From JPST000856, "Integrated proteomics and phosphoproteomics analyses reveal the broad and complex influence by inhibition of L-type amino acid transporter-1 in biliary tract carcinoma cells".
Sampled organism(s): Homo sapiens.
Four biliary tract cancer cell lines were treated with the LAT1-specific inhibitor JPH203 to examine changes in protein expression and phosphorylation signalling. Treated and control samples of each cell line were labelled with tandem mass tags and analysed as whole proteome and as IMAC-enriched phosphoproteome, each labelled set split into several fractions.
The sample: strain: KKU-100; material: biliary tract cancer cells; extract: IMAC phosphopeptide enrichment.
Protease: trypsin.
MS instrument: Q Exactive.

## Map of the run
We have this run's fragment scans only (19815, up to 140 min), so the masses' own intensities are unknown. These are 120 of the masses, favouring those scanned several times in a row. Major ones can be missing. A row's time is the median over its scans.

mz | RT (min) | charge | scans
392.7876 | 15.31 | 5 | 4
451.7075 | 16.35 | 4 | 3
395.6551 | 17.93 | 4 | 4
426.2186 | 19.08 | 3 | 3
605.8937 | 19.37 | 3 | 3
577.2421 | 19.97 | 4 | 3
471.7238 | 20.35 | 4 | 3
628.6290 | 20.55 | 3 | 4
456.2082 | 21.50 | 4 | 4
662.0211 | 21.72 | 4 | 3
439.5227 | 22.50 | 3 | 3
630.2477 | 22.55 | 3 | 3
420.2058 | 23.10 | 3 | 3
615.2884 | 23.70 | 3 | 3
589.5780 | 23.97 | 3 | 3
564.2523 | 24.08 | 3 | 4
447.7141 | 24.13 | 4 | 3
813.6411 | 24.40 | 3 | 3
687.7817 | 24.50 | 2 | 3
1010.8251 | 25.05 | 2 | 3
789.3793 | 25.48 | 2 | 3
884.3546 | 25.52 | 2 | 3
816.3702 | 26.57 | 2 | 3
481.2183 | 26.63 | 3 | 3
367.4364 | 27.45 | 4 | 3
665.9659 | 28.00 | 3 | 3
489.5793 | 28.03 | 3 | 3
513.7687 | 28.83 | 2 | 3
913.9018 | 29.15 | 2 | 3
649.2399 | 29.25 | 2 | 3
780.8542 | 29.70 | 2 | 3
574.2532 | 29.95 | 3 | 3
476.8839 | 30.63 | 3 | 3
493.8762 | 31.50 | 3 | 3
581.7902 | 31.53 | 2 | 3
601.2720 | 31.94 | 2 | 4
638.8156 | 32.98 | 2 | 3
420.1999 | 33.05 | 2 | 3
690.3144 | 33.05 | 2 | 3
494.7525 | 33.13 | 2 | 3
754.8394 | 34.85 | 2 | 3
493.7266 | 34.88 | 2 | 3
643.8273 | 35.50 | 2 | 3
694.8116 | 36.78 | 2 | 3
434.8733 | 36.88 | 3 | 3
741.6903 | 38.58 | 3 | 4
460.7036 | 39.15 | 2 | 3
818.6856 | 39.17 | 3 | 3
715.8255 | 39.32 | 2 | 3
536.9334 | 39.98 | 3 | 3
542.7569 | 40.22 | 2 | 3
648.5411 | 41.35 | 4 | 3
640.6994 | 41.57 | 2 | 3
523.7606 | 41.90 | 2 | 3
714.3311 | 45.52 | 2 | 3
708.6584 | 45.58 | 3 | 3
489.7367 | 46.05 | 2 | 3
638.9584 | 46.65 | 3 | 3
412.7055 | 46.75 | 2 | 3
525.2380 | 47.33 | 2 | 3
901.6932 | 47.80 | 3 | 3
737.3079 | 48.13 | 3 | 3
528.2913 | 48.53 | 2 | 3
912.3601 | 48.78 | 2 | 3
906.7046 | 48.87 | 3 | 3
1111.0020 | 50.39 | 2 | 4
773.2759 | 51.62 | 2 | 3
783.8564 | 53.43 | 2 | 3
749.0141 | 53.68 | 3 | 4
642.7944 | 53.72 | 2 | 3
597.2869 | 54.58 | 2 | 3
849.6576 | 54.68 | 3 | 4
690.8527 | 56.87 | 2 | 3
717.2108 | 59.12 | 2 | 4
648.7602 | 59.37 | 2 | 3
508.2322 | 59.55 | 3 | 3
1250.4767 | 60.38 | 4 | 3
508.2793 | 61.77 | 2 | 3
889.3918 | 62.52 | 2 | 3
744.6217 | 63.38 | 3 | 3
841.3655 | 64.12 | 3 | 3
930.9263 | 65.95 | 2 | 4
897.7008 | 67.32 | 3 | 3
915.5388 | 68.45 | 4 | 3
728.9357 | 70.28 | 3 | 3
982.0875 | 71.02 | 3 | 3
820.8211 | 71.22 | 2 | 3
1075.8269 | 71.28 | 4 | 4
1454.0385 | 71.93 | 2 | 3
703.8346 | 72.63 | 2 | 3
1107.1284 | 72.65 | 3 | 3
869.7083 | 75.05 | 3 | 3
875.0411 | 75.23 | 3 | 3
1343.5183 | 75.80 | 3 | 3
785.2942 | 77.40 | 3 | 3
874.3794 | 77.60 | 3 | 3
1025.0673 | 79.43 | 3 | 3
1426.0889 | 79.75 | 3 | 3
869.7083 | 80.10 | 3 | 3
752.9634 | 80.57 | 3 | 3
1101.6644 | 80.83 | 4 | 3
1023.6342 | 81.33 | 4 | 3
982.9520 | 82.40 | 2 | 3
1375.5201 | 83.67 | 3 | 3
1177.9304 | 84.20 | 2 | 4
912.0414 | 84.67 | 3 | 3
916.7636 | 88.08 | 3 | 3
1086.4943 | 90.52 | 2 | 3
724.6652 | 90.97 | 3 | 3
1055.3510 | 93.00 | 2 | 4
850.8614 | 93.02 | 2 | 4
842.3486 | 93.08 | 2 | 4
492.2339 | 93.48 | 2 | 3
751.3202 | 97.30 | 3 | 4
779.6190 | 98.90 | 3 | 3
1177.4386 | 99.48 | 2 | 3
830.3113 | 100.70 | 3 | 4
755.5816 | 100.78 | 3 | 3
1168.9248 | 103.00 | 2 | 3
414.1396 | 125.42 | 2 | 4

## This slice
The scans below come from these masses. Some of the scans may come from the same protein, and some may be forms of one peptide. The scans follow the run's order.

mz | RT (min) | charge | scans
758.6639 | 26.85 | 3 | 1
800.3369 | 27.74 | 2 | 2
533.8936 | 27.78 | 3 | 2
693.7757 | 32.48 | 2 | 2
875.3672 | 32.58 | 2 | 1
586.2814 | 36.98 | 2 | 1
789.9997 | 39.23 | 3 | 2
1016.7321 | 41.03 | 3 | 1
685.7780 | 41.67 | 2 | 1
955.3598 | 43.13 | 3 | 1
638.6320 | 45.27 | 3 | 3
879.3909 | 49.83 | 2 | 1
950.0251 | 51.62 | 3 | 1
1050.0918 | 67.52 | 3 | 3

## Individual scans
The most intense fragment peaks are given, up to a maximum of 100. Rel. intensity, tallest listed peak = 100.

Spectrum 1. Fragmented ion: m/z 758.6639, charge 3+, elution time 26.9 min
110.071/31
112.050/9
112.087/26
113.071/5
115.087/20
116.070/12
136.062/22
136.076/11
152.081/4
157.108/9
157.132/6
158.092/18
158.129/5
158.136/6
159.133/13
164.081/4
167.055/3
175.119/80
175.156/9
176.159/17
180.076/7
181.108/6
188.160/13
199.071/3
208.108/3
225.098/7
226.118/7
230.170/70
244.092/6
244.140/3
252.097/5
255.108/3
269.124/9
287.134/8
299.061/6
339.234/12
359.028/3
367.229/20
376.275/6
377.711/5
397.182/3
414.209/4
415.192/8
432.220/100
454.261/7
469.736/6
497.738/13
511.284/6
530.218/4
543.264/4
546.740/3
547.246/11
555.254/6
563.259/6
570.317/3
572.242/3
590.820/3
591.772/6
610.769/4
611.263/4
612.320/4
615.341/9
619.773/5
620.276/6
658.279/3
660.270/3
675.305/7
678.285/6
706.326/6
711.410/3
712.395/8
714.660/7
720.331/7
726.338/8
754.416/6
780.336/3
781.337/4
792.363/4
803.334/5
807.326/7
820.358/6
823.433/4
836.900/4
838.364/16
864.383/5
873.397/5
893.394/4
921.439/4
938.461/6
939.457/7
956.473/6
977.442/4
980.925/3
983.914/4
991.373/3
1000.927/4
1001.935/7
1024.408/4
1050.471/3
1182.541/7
Ion assignments: 175.119 y1 +R; 432.220 y4 +GAE; 547.246 y5 +N[Deamidated]; 675.305 y6 +Q; 367.229 b1 +[TMT6plex]-H; 454.261 b2 +S; 511.284 b3 +G; 754.416 b5 +SR; 377.711 b5^2+; 956.473 b7 +SD; 543.264 b8^2+ +E; 157.108 y1-H2O; 158.092 y1-NH3; 287.134 y2-NH3; 414.209 y4-H2O; 415.192 y4-NH3; 530.218 y5-NH3; 658.279 y6-NH3; 823.433 b6-H2O; 938.461 b7-H2O; 469.736 b7-H2O^2+; 1182.541 b9-H2O; 591.772 b9-H2O^2+; 339.234 a1; 244.092 internal-QN[Deamidated]; 244.140 internal-SR; 110.071 imm. H; 112.087 imm. R-NH3; 136.076 imm. Y; 230.170 tag ion; 939.457 b7-H2O M+1
Suggested sequence: [TMT6plex]-HSGSRSDEDRY[Phospho]QN[Deamidated]GAER (prob. 0.90)
Source protein: Pre-mRNA-splicing factor CWC22 homolog (CWC22, Q9HCG8)

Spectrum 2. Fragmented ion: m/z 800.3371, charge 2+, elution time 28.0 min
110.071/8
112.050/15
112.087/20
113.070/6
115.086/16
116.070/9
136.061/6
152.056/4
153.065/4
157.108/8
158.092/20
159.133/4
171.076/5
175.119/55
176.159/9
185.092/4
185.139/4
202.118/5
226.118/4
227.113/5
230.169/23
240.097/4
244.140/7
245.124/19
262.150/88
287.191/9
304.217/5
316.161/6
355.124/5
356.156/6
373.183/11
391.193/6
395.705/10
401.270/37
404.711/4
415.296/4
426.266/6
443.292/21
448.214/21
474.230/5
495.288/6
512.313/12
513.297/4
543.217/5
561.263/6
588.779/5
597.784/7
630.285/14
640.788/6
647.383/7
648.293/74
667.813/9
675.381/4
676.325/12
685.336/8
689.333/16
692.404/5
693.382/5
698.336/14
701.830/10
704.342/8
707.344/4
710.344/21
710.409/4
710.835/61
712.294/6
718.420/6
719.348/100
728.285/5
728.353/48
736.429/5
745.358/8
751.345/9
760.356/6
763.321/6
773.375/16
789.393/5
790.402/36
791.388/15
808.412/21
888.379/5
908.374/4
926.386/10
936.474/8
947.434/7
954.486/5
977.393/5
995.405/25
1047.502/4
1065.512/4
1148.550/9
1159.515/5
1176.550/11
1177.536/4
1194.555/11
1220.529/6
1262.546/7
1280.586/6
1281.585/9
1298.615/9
Ion assignments: 175.119 y1 +R; 262.150 y2 +S; 391.193 y3 +E; 287.191 b1 +[TMT6plex]-G; 443.292 b2 +R; 693.382 b4 +SY; 808.412 b5 +D; 404.711 b5^2+; 157.108 y1-H2O; 158.092 y1-NH3; 244.140 y2-H2O; 245.124 y2-NH3; 373.183 y3-H2O; 474.230 y4-CH4SO; 561.263 y5-CH4SO; 426.266 b2-NH3; 512.313 b3-H2O; 513.297 b3-NH3; 675.381 b4-H2O; 790.402 b5-H2O; 791.388 b5-NH3; 395.705 b5-H2O^2+; 415.296 a2; 751.345 prec-H3PO4^2+; 112.087 imm. R-NH3; 230.169 tag ion
Suggested sequence: [TMT6plex]-GRSYDS[Phospho]SM[Oxidation]ESR (prob. 0.50); alternatively [TMT6plex]-GRSYDSS[Phospho]M[Oxidation]ESR (prob. 0.25); alternatively [TMT6plex]-GRS[Phospho]YDSSM[Oxidation]ESR (prob. 0.20)
The doubt is over which residue is modified.
Source protein: Pre-mRNA-splicing factor CWC22 homolog (CWC22, Q9HCG8)

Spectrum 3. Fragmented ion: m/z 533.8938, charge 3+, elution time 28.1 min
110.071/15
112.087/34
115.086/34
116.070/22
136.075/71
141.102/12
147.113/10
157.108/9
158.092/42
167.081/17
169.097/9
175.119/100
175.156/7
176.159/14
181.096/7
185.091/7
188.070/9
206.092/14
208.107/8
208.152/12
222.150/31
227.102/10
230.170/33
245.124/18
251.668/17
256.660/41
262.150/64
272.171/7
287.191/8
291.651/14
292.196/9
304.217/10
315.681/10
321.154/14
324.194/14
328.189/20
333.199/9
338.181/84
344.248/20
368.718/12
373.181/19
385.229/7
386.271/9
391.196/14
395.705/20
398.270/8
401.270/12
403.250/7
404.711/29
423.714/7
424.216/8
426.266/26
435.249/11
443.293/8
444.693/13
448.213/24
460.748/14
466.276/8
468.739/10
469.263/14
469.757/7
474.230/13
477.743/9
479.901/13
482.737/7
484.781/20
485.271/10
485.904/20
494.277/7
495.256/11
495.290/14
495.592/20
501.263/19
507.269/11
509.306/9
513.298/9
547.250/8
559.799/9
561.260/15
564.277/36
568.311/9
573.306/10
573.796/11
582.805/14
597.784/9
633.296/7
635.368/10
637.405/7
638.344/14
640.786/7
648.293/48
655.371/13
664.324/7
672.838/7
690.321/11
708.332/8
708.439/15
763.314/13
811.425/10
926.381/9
Ion assignments: 175.119 y1 +R; 262.150 y2 +S; 391.196 y3 +E; 287.191 b1 +[TMT6plex]-G; 443.293 b2 +R; 222.150 b2^2+; 444.693 b5^2+ +S[Phospho]YD; 157.108 y1-H2O; 158.092 y1-NH3; 245.124 y2-NH3; 373.181 y3-H2O; 474.230 y4-CH4SO; 561.260 y5-CH4SO; 648.293 y6-CH4SO; 926.381 y8-CH4SO; 426.266 b2-NH3; 256.660 b3-H3PO4^2+; 395.705 b5-H3PO4^2+; 482.737 b7-H3PO4^2+; 112.087 imm. R-NH3; 136.075 imm. Y; 230.170 tag ion
Suggested sequence: [TMT6plex]-GRS[Phospho]YDSSM[Oxidation]ESR (prob. 0.80); alternatively [TMT6plex]-GRSYDS[Phospho]SM[Oxidation]ESR (prob. 0.10); alternatively [TMT6plex]-GRSYDSS[Phospho]M[Oxidation]ESR (prob. 0.05)
The doubt is over which residue is modified.
Source protein: Pre-mRNA-splicing factor CWC22 homolog (CWC22, Q9HCG8)

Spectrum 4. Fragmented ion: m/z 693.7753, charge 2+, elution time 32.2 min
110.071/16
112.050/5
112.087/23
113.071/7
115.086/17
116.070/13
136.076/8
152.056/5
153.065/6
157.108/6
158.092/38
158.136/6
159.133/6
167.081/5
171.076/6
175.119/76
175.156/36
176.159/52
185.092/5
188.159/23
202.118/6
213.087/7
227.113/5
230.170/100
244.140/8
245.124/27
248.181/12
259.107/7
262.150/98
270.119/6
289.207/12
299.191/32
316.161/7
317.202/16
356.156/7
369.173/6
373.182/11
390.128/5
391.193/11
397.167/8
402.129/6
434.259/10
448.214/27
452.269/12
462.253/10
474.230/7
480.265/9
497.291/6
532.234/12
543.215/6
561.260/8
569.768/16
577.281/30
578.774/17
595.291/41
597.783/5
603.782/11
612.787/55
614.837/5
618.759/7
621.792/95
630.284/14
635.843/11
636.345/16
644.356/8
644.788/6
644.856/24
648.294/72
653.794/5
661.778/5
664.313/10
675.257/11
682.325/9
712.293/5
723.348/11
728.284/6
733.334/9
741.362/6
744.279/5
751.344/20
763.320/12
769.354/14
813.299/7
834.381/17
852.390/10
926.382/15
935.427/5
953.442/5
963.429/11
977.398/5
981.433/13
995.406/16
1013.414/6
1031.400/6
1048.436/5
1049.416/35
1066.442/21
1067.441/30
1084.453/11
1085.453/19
Ion assignments: 175.119 y1 +R; 262.150 y2 +S; 391.193 y3 +E; 317.202 b1 +[TMT6plex]-S; 480.265 b2 +Y; 595.291 b3 +D; 682.325 b4 +S; 157.108 y1-H2O; 158.092 y1-NH3; 244.140 y2-H2O; 245.124 y2-NH3; 373.182 y3-H2O; 474.230 y4-CH4SO; 462.253 b2-H2O; 577.281 b3-H2O; 664.313 b4-H2O; 751.344 b5-H3PO4; 289.207 a1; 452.269 a2; 644.788 prec-H3PO4^2+; 661.778 prec-CH4SO^2+; 112.087 imm. R-NH3; 136.076 imm. Y; 230.170 tag ion
Suggested sequence: [TMT6plex]-SYDSS[Phospho]M[Oxidation]ESR (prob. 0.55); alternatively [TMT6plex]-S[Phospho]YDSSM[Oxidation]ESR (prob. 0.35); alternatively [TMT6plex]-SYDS[Phospho]SM[Oxidation]ESR (prob. 0.05)
The doubt is over which residue is modified.
Source protein: Pre-mRNA-splicing factor CWC22 homolog (CWC22, Q9HCG8)

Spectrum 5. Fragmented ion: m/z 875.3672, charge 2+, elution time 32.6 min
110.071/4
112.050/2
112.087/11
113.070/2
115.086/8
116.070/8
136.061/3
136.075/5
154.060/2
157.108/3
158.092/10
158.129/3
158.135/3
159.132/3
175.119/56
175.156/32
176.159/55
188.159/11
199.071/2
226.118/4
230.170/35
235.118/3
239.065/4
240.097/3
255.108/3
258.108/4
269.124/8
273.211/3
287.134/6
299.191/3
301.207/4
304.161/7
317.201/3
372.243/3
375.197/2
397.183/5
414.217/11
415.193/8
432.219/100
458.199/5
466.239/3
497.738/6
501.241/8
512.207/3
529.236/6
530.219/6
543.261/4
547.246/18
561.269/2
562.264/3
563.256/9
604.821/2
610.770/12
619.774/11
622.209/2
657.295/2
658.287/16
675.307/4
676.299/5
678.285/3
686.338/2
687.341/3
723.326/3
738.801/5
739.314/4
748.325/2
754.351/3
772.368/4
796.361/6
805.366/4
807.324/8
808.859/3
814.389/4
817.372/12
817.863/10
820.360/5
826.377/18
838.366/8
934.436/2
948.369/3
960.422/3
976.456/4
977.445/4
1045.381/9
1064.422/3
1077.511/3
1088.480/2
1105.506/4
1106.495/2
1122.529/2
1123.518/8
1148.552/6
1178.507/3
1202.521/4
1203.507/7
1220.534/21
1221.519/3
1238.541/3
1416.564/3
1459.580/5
Ion assignments: 175.119 y1 +R; 304.161 y2 +E; 375.197 y3 +A; 432.219 y4 +G; 157.108 y1-H2O; 158.092 y1-NH3; 287.134 y2-NH3; 415.193 y4-NH3; 529.236 y5-NH3; 657.295 y6-NH3; 820.360 y7-NH3; 976.456 y8-NH3; 1220.534 y10-NH3; 610.770 y10-NH3^2+; 414.217 b2-H3PO4; 543.261 b3-H3PO4; 658.287 b4-H3PO4; 814.389 b5-H3PO4; 977.445 b6-H3PO4; 1105.506 b7-H3PO4; 240.097 internal-GAE-H2O; 258.108 internal-GAE; 563.256 internal-DRYQ; 112.087 imm. R-NH3; 136.075 imm. Y; 230.170 tag ion
Suggested sequence: [TMT6plex]-S[Phospho]DEDRYQNGAER with an M+1 precursor (prob. 0.85)
Source protein: Pre-mRNA-splicing factor CWC22 homolog (CWC22, Q9HCG8)

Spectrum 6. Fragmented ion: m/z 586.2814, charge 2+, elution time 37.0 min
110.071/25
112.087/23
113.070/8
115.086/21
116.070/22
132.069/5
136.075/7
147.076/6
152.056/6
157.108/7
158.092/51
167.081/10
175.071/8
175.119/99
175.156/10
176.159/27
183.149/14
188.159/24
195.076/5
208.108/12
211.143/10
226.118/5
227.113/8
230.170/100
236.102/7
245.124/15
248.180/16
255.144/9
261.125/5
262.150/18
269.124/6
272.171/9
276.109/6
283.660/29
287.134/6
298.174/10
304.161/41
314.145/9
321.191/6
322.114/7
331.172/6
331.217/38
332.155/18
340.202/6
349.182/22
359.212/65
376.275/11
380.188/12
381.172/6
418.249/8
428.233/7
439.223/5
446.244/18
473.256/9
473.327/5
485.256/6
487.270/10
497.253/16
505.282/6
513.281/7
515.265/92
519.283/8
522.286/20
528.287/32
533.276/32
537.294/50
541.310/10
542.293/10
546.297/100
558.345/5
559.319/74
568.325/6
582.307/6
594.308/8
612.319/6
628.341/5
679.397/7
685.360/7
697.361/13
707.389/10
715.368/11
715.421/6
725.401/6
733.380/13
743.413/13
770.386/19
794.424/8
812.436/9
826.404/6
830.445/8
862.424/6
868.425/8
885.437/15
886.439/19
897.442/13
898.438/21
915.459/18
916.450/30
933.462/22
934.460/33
Ion assignments: 175.119 y1 +R; 262.150 y2 +S; 349.182 y3 +S; 559.319 y5 +PL; 359.212 b1 +[TMT6plex]-E; 446.244 b2 +S; 157.108 y1-H2O; 158.092 y1-NH3; 245.124 y2-NH3; 331.172 y3-H2O; 332.155 y3-NH3; 541.310 y5-H2O; 542.293 y5-NH3; 628.341 y6-H3PO4; 715.368 y7-H3PO4; 428.233 b2-H2O; 515.265 b3-H3PO4; 612.319 b4-H3PO4; 725.401 b5-H3PO4; 812.436 b6-H3PO4; 331.217 a1; 418.249 a2; 537.294 prec-H3PO4^2+; 298.174 internal-PLS; 112.087 imm. R-NH3; 230.170 tag ion
Suggested sequence: [TMT6plex]-ESS[Phospho]PLSSR (prob. 0.99)
Source protein: Phosphatidate phosphatase LPIN1 (LPIN1, Q14693)

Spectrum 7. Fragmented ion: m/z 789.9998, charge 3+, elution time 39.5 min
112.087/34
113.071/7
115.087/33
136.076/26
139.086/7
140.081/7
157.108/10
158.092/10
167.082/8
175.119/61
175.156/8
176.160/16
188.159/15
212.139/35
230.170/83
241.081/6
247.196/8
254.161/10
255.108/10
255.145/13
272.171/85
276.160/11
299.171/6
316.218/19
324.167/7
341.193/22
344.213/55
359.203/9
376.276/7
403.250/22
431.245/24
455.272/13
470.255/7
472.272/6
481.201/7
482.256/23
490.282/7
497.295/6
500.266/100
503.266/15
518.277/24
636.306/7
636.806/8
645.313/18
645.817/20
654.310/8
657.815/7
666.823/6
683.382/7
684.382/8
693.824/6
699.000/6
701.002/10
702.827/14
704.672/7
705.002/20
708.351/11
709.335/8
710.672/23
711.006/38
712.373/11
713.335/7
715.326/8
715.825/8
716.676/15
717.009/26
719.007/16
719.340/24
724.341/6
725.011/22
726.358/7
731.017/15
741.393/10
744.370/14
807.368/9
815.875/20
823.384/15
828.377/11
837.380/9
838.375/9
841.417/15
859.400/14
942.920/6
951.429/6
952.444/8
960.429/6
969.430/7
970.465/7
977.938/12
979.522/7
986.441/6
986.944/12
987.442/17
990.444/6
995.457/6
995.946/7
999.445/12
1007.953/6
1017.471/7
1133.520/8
Ion assignments: 175.119 y1 +R; 272.171 y2 +P; 344.213 b1 +[TMT6plex]-N; 431.245 b2 +S; 518.277 b3 +S; 744.370 b5 +PE; 859.400 b6 +D; 157.108 y1-H2O; 158.092 y1-NH3; 254.161 y2-H2O; 255.145 y2-NH3; 341.193 y3-H3PO4; 497.295 y4-H3PO4; 500.266 b3-H2O; 726.358 b5-H2O; 316.218 a1; 403.250 a2; 490.282 a3; 112.087 imm. R-NH3; 136.076 imm. Y; 230.170 tag ion
Suggested sequence: [TMT6plex]-NSSPEDRY[Phospho]EEQERS[Phospho]PR (prob. 0.99)
Source protein: Pre-mRNA-splicing factor CWC22 homolog (CWC22, Q9HCG8)

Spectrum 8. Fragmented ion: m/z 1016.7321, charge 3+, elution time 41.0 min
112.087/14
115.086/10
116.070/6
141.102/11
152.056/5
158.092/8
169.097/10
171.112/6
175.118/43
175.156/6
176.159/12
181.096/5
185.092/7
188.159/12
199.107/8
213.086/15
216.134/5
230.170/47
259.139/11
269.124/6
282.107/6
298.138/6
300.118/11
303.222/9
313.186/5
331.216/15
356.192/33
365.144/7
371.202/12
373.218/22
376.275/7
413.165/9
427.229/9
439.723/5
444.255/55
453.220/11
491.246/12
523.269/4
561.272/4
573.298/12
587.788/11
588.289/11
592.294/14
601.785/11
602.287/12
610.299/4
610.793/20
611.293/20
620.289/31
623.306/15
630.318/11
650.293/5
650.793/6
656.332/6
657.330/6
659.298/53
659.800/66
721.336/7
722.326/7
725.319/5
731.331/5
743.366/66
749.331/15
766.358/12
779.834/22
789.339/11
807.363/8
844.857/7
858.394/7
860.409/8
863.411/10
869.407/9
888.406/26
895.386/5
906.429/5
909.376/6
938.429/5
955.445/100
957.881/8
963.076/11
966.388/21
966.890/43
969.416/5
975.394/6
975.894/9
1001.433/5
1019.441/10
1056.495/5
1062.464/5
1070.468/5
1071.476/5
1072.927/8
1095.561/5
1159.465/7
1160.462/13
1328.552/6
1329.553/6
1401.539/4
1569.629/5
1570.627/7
Ion assignments: 175.118 y1 +R; 373.218 y3 +PT; 444.255 y4 +A; 573.298 y5 +E; 807.363 y7 +SM[Oxidation]; 1019.441 y9 +PD; 331.216 b1 +[TMT6plex]-T; 491.246 b2 +C[Carbamidomethyl]; 620.289 b3 +E; 749.331 b4 +E; 453.220 b5^2+ +R; 601.785 b8^2+ +PAE; 659.298 b9^2+ +D; 158.092 y1-NH3; 259.139 y2-NH3; 356.192 y3-NH3; 427.229 y4-NH3; 656.332 y6-CH4SO; 743.366 y7-CH4SO; 858.394 y8-CH4SO; 955.445 y9-CH4SO; 1001.433 y9-H2O; 1070.468 y10-CH4SO; 1328.552 y12-CH4SO; 888.406 b5-NH3; 1056.495 b7-NH3; 650.293 b9-H2O^2+; 722.326 b11-H3PO4^2+; 779.834 b12-H3PO4^2+; 966.388 b15-H3PO4^2+; 303.222 a1; 592.294 a3; 721.336 a4; 282.107 internal-PDS-H2O; 298.138 internal-PAE; 300.118 internal-PDS; 413.165 internal-PAED; 112.087 imm. R-NH3; 230.170 tag ion; 602.287 b8^2+ M+1; 650.793 b9-H2O^2+ M+1; 659.800 b9^2+ M+1; 966.890 b15-H3PO4^2+ M+1; 1071.476 y10-CH4SO M+1; 1329.553 y12-CH4SO M+1
Suggested sequence: [TMT6plex]-TC[Carbamidomethyl]EERPAEDGS[Phospho]DEEDPDSM[Oxidation]EAPTR (prob. 0.99)
Source protein: WD repeat-containing protein 55 (WDR55, Q9H6Y2)

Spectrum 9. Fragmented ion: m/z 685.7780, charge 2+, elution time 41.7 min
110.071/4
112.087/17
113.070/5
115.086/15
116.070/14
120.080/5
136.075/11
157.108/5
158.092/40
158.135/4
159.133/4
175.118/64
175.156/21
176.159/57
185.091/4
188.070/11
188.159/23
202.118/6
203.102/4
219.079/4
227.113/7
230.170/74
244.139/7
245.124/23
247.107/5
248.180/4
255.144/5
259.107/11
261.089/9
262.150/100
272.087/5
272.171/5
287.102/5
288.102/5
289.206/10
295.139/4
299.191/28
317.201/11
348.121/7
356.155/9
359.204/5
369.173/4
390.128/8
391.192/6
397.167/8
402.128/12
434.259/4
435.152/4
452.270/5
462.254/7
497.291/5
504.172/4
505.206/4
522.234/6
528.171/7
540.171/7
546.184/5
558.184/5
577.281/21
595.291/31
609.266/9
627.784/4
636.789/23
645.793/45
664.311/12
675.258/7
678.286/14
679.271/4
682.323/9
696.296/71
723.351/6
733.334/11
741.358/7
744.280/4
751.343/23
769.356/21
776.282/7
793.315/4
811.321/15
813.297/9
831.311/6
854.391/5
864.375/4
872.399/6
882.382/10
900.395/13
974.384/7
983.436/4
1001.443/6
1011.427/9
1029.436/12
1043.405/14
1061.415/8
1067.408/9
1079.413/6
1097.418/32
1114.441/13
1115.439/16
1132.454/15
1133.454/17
Ion assignments: 175.118 y1 +R; 262.150 y2 +S; 391.192 y3 +E; 522.234 y4 +M; 609.266 y5 +S; 696.296 y6 +S; 811.321 y7 +D; 974.384 y8 +Y; 397.167 b1 +[TMT6plex]-S[Phospho]; 675.258 b3 +YD; 157.108 y1-H2O; 158.092 y1-NH3; 244.139 y2-H2O; 245.124 y2-NH3; 505.206 y4-NH3; 678.286 y6-H2O; 679.271 y6-NH3; 793.315 y7-H2O; 462.254 b2-H3PO4; 577.281 b3-H3PO4; 664.311 b4-H3PO4; 744.280 b4-H2O; 751.343 b5-H3PO4; 831.311 b5-H2O; 882.382 b6-H3PO4; 1011.427 b7-H3PO4; 369.173 a1; 636.789 prec-H3PO4^2+; 348.121 internal-SME; 435.152 internal-SSME; 112.087 imm. R-NH3; 136.075 imm. Y; 230.170 tag ion
Suggested sequence: [TMT6plex]-S[Phospho]YDSSMESR (prob. 0.99)
Source protein: Pre-mRNA-splicing factor CWC22 homolog (CWC22, Q9HCG8)

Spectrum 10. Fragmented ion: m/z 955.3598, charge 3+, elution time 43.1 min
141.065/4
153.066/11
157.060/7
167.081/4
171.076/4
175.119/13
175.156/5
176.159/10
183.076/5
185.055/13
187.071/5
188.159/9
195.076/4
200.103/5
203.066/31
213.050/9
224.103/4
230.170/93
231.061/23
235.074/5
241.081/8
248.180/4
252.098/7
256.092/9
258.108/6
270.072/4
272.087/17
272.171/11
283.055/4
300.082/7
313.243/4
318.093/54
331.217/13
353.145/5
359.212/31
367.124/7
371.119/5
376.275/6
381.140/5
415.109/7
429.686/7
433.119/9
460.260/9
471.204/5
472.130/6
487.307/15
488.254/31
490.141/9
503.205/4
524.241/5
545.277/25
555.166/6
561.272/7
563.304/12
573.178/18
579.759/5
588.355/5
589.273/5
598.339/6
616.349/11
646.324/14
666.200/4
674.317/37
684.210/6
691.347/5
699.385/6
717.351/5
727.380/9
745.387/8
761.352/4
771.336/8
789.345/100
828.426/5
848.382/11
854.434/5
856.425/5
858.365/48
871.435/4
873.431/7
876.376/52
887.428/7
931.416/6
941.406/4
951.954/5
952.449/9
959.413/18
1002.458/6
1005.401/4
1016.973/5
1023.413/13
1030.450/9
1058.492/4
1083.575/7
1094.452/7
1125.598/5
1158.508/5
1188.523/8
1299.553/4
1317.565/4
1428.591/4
Ion assignments: 359.212 b1 +[TMT6plex]-E; 488.254 b2 +E; 545.277 b3 +G; 674.317 b4 +E; 789.345 b5 +D; 876.376 b6 +S; 1023.413 b7 +M[Oxidation]; 1094.452 b8 +A; 203.066 y2-H3PO4; 318.093 y3-H3PO4; 433.119 y4-H3PO4; 490.141 y5-H3PO4; 771.336 b5-H2O; 858.365 b6-H2O; 959.413 b7-CH4SO; 1005.401 b7-H2O; 1030.450 b8-CH4SO; 1158.508 b9-CH4SO; 331.217 a1; 460.260 a2; 646.324 a4; 761.352 a5; 848.382 a6; 187.071 internal-EG; 200.103 internal-AQ; 231.061 internal-DD; 235.074 internal-SM[Oxidation]; 258.108 internal-QE; 487.307 internal-EK[TMT6plex]; 598.339 internal-EEK[TMT6plex]-H2O; 616.349 internal-EEK[TMT6plex]; 745.387 internal-EEK[TMT6plex]E; 230.170 tag ion
Suggested sequence: [TMT6plex]-EEGEDSM[Oxidation]AQEEK[TMT6plex]EET[Phospho]GDDS[Phospho]D (prob. 0.95); alternatively [TMT6plex]-EEGEDS[Phospho]M[Oxidation]AQEEK[TMT6plex]EETGDDS[Phospho]D (prob. 0.05)
The doubt is over which residue is modified.
Source protein: WD repeat-containing protein 55 (WDR55, Q9H6Y2)

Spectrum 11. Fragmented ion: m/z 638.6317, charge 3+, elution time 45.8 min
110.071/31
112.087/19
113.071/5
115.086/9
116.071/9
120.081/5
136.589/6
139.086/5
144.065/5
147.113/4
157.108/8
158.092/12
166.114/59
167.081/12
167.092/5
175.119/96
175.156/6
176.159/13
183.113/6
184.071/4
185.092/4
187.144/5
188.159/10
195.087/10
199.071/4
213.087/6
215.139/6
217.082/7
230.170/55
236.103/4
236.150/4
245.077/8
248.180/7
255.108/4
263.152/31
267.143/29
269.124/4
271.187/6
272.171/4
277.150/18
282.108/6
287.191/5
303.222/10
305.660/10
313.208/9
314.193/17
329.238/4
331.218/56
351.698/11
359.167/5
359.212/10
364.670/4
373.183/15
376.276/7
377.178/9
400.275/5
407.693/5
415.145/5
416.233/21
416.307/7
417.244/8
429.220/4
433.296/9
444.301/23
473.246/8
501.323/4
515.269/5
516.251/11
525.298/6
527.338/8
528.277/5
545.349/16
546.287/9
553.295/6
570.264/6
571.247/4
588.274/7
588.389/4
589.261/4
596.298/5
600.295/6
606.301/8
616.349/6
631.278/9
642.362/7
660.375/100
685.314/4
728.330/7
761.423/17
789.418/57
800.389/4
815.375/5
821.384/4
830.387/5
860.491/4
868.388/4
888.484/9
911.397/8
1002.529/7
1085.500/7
Ion assignments: 175.119 y1 +R; 166.114 y2^2+ +R; 267.143 y4^2+ +SD; 373.183 y6^2+ +PD; 331.218 b1 +[TMT6plex]-T; 444.301 b2 +L; 545.349 b3 +T; 660.375 b4 +D; 789.418 b5 +E; 888.484 b6 +V; 1002.529 b7 +N; 157.108 y1-H2O; 158.092 y1-NH3; 313.208 y2-H2O; 314.193 y2-NH3; 429.220 y3-NH3; 515.269 y4-H2O; 516.251 y4-NH3; 631.278 y5-NH3; 728.330 y6-NH3; 364.670 y6-NH3^2+; 407.693 y7-H3PO4^2+; 527.338 b3-H2O; 642.362 b4-H2O; 303.222 a1; 416.307 a2; 761.423 a5; 860.491 a6; 185.092 internal-PD-CO; 187.144 internal-LT-CO; 199.071 internal-TD-H2O; 213.087 internal-PD; 215.139 internal-LT; 217.082 internal-TD; 245.077 internal-DE; 359.167 internal-SDR; 415.145 internal-PDSD; 571.247 internal-PDSDR; 112.087 imm. R-NH3; 230.170 tag ion
Suggested sequence: [TMT6plex]-TLTDEVNS[Phospho]PDSDRR (prob. 0.99)
Source protein: SWI/SNF complex subunit SMARCC2 (SMARCC2, Q8TAQ2)

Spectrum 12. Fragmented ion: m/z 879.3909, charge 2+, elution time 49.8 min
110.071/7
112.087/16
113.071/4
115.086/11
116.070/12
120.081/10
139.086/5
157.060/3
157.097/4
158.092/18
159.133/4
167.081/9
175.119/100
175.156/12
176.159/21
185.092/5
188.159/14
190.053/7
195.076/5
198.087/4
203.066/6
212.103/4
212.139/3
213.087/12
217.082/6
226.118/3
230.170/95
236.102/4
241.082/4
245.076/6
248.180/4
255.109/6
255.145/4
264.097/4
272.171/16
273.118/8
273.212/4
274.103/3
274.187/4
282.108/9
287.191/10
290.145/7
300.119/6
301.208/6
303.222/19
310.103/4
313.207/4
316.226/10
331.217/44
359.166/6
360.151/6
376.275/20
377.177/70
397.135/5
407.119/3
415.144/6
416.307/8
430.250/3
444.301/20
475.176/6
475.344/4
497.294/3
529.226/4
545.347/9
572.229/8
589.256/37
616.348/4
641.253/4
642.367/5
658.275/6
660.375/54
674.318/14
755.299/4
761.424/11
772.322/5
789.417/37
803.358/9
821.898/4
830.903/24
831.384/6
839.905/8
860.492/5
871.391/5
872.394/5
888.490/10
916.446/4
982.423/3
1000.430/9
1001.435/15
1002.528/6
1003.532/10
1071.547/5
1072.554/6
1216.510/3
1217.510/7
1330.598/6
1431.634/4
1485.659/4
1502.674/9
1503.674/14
Against scan 11, this peptide measures about 156.11 Da lighter. Shared peaks include that scan's b1, b2, b3, b4, b5, b6, b7 and y1.
Ion assignments: 175.119 y1 +R; 290.145 y2 +D; 377.177 y3 +S; 589.256 y5 +PD; 331.217 b1 +[TMT6plex]-T; 444.301 b2 +L; 545.347 b3 +T; 660.375 b4 +D; 789.417 b5 +E; 888.490 b6 +V; 1002.528 b7 +N; 158.092 y1-NH3; 273.118 y2-NH3; 359.166 y3-H2O; 360.151 y3-NH3; 475.176 y4-NH3; 572.229 y5-NH3; 658.275 y6-H3PO4; 772.322 y7-H3PO4; 871.391 y8-H3PO4; 1000.430 y9-H3PO4; 1216.510 y11-H3PO4; 642.367 b4-H2O; 1071.547 b8-H3PO4; 303.222 a1; 416.307 a2; 761.424 a5; 860.492 a6; 185.092 internal-PD-CO; 203.066 internal-DS; 213.087 internal-PD; 217.082 internal-TD; 245.076 internal-DE; 282.108 internal-PDS-H2O; 300.119 internal-PDS; 415.144 internal-PDSD; 112.087 imm. R-NH3; 230.170 tag ion; 872.394 y8-H3PO4 M+1; 1072.554 b8-H3PO4 M+1
Suggested sequence: [TMT6plex]-TLTDEVNS[Phospho]PDSDR (prob. 0.99)
Source protein: SWI/SNF complex subunit SMARCC2 (SMARCC2, Q8TAQ2)

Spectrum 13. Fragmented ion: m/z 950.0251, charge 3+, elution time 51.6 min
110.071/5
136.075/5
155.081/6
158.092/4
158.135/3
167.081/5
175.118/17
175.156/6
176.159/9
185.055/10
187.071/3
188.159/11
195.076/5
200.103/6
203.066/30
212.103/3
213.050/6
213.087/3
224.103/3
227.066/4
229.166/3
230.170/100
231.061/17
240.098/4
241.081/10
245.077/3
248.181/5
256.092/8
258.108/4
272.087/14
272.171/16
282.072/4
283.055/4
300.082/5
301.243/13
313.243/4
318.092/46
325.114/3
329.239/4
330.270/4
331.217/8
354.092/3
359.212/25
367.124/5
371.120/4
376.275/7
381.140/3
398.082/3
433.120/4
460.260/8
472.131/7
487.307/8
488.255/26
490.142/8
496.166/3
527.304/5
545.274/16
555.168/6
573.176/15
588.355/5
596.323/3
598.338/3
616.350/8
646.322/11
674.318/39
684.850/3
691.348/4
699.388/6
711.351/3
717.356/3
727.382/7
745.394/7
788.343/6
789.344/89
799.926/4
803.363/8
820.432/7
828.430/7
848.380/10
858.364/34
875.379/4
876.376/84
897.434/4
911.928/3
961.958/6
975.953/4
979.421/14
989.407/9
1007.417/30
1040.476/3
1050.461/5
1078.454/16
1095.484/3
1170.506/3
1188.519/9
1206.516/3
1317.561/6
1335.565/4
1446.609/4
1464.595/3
Compared with scan 10, this peptide measures about 16.00 Da lighter. Recurring here: scan 10's b1, b2, b3, b4, b5 and b6. Moved by the same mass: that scan's b7 to 1007.417, b8 to 1078.454.
Ion assignments: 359.212 b1 +[TMT6plex]-E; 488.255 b2 +E; 545.274 b3 +G; 674.318 b4 +E; 789.344 b5 +D; 876.376 b6 +S; 1007.417 b7 +M; 1078.454 b8 +A; 1206.516 b9 +Q; 1335.565 b10 +E; 1464.595 b11 +E; 975.953 b13^2+ +K[TMT6plex]E; 1040.476 b14^2+ +E; 203.066 y2-H3PO4; 318.092 y3-H3PO4; 433.120 y4-H3PO4; 490.142 y5-H3PO4; 858.364 b6-H2O; 989.407 b7-H2O; 331.217 a1; 460.260 a2; 646.322 a4; 848.380 a6; 979.421 a7; 1050.461 a8; 187.071 internal-EG; 200.103 internal-AQ; 227.066 internal-ED-H2O; 231.061 internal-DD; 240.098 internal-QE-H2O; 245.077 internal-ED; 258.108 internal-QE; 487.307 internal-EK[TMT6plex]; 598.338 internal-EEK[TMT6plex]-H2O; 616.350 internal-EEK[TMT6plex]; 745.394 internal-EEK[TMT6plex]E; 230.170 tag ion
Suggested sequence: [TMT6plex]-EEGEDSMAQEEK[TMT6plex]EET[Phospho]GDDS[Phospho]D (prob. 0.99)
Source protein: WD repeat-containing protein 55 (WDR55, Q9H6Y2)

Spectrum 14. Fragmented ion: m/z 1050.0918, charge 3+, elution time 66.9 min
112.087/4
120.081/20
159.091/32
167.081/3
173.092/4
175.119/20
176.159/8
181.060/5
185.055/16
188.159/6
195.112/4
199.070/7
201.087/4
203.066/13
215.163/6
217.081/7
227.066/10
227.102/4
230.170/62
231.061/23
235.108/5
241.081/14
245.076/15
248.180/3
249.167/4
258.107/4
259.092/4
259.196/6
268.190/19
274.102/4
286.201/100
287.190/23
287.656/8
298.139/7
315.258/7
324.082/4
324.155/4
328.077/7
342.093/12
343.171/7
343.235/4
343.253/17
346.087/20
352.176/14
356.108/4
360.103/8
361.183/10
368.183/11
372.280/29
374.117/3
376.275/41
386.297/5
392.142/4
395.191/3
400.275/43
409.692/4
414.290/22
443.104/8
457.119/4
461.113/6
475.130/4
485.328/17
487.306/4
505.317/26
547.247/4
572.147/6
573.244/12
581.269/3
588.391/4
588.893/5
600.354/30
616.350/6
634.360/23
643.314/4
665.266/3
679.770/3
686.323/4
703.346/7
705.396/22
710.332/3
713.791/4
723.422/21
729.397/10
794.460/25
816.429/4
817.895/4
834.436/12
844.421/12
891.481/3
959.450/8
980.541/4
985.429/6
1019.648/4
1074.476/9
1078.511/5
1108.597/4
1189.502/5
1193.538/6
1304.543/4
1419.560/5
Ion assignments: 175.119 y1 +R; 361.183 y3 +GE; 287.656 y5^2+ +GR; 703.346 y6 +E; 352.176 y6^2+; 409.692 y7^2+ +D; 287.190 b1 +[TMT6plex]-G; 400.275 b2 +L; 723.422 b5 +PPE; 794.460 b6 +A; 980.541 b7 +W; 1108.597 b8 +Q; 343.171 y3-H2O; 686.323 y6-NH3; 573.244 y10-H3PO4^2+; 259.196 a1; 372.280 a2; 298.139 internal-PEA; 324.155 internal-PPE; 356.108 internal-EED-H2O; 374.117 internal-EED; 395.191 internal-PPEA; 581.269 internal-PPEAW; 112.087 imm. R-NH3; 159.091 imm. W; 230.170 tag ion
Suggested sequence: [TMT6plex]-GLPPEAWQEEC[Carbamidomethyl]PS[Phospho]DS[Phospho]EEDEGRGER (prob. 0.99)
Source protein: Furin (FURIN, P09958)

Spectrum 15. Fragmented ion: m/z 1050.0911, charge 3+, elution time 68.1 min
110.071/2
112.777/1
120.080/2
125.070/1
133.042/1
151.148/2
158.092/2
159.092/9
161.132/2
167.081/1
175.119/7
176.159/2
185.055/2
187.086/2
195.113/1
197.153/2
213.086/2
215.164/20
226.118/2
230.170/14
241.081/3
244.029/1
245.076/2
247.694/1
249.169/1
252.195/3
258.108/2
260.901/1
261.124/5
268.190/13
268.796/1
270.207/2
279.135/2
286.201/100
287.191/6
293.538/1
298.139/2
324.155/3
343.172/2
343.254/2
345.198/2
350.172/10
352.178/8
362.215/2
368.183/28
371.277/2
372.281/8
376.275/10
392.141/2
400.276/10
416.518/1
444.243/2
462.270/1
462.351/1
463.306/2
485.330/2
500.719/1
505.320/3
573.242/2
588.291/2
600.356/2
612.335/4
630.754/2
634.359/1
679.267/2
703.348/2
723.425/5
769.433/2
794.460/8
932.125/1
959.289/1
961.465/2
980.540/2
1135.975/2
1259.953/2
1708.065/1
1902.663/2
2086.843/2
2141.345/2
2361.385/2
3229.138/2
The same precursor as scan 14. The peaks in common include that scan's b1, b2, b5, b6, b7, y1, y6 and y6^2+.
Ion assignments: 175.119 y1 +R; 703.348 y6; 352.178 y6^2+; 287.191 b1 +[TMT6plex]-G; 400.276 b2 +L; 723.425 b5 +PPE; 794.460 b6 +A; 980.540 b7 +W; 158.092 y1-NH3; 343.172 y3-H2O; 573.242 y10-H3PO4^2+; 630.754 y11-H3PO4^2+; 372.281 a2; 133.042 imm. C(cam); 159.092 imm. W; 230.170 tag ion
Suggested sequence: [TMT6plex]-GLPPEAWQEEC[Carbamidomethyl]PS[Phospho]DS[Phospho]EEDEGRGER (prob. 0.90)
Source protein: Furin (FURIN, P09958)

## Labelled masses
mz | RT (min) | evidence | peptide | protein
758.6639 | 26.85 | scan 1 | [TMT6plex]-HSGSRSDEDRY[Phospho]QN[Deamidated]GAER | CWC22
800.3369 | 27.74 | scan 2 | [TMT6plex]-GRSYDS[Phospho]SM[Oxidation]ESR (site uncertain) | CWC22
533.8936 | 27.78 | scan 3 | [TMT6plex]-GRS[Phospho]YDSSM[Oxidation]ESR (site uncertain) | CWC22
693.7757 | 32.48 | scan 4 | [TMT6plex]-SYDSS[Phospho]M[Oxidation]ESR (site uncertain) | CWC22
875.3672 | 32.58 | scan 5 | [TMT6plex]-S[Phospho]DEDRYQNGAER with an M+1 precursor | CWC22
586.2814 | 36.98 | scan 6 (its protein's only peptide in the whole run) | [TMT6plex]-ESS[Phospho]PLSSR | LPIN1 (rests on one peptide)
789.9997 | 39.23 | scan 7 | [TMT6plex]-NSSPEDRY[Phospho]EEQERS[Phospho]PR | CWC22
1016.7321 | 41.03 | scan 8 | [TMT6plex]-TC[Carbamidomethyl]EERPAEDGS[Phospho]DEEDPDSM[Oxidation]EAPTR | WDR55
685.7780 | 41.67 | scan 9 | [TMT6plex]-S[Phospho]YDSSMESR | CWC22
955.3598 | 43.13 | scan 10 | [TMT6plex]-EEGEDSM[Oxidation]AQEEK[TMT6plex]EET[Phospho]GDDS[Phospho]D (site uncertain) | WDR55
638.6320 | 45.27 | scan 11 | [TMT6plex]-TLTDEVNS[Phospho]PDSDRR | SMARCC2
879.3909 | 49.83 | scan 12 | [TMT6plex]-TLTDEVNS[Phospho]PDSDR | SMARCC2
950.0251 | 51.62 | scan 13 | [TMT6plex]-EEGEDSMAQEEK[TMT6plex]EET[Phospho]GDDS[Phospho]D | WDR55
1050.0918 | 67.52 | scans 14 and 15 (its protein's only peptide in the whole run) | [TMT6plex]-GLPPEAWQEEC[Carbamidomethyl]PS[Phospho]DS[Phospho]EEDEGRGER | FURIN (rests on one peptide)

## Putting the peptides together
- Scans 1, 2, 3, 4, 5, 7 and 9: 5 peptides of Pre-mRNA-splicing factor CWC22 homolog (CWC22, Q9HCG8). These scans cover residues 26-41, 59-69 and 861-877 of its 908 residues.
- Scans 8, 10 and 13: 2 peptides of WD repeat-containing protein 55 (WDR55, Q9H6Y2). These scans cover residues 4-27 and 364-383 of its 383 residues.
- Scans 11 and 12: 2 peptides of SWI/SNF complex subunit SMARCC2 (SMARCC2, Q8TAQ2). These scans cover residues 276-289 of its 1214 residues.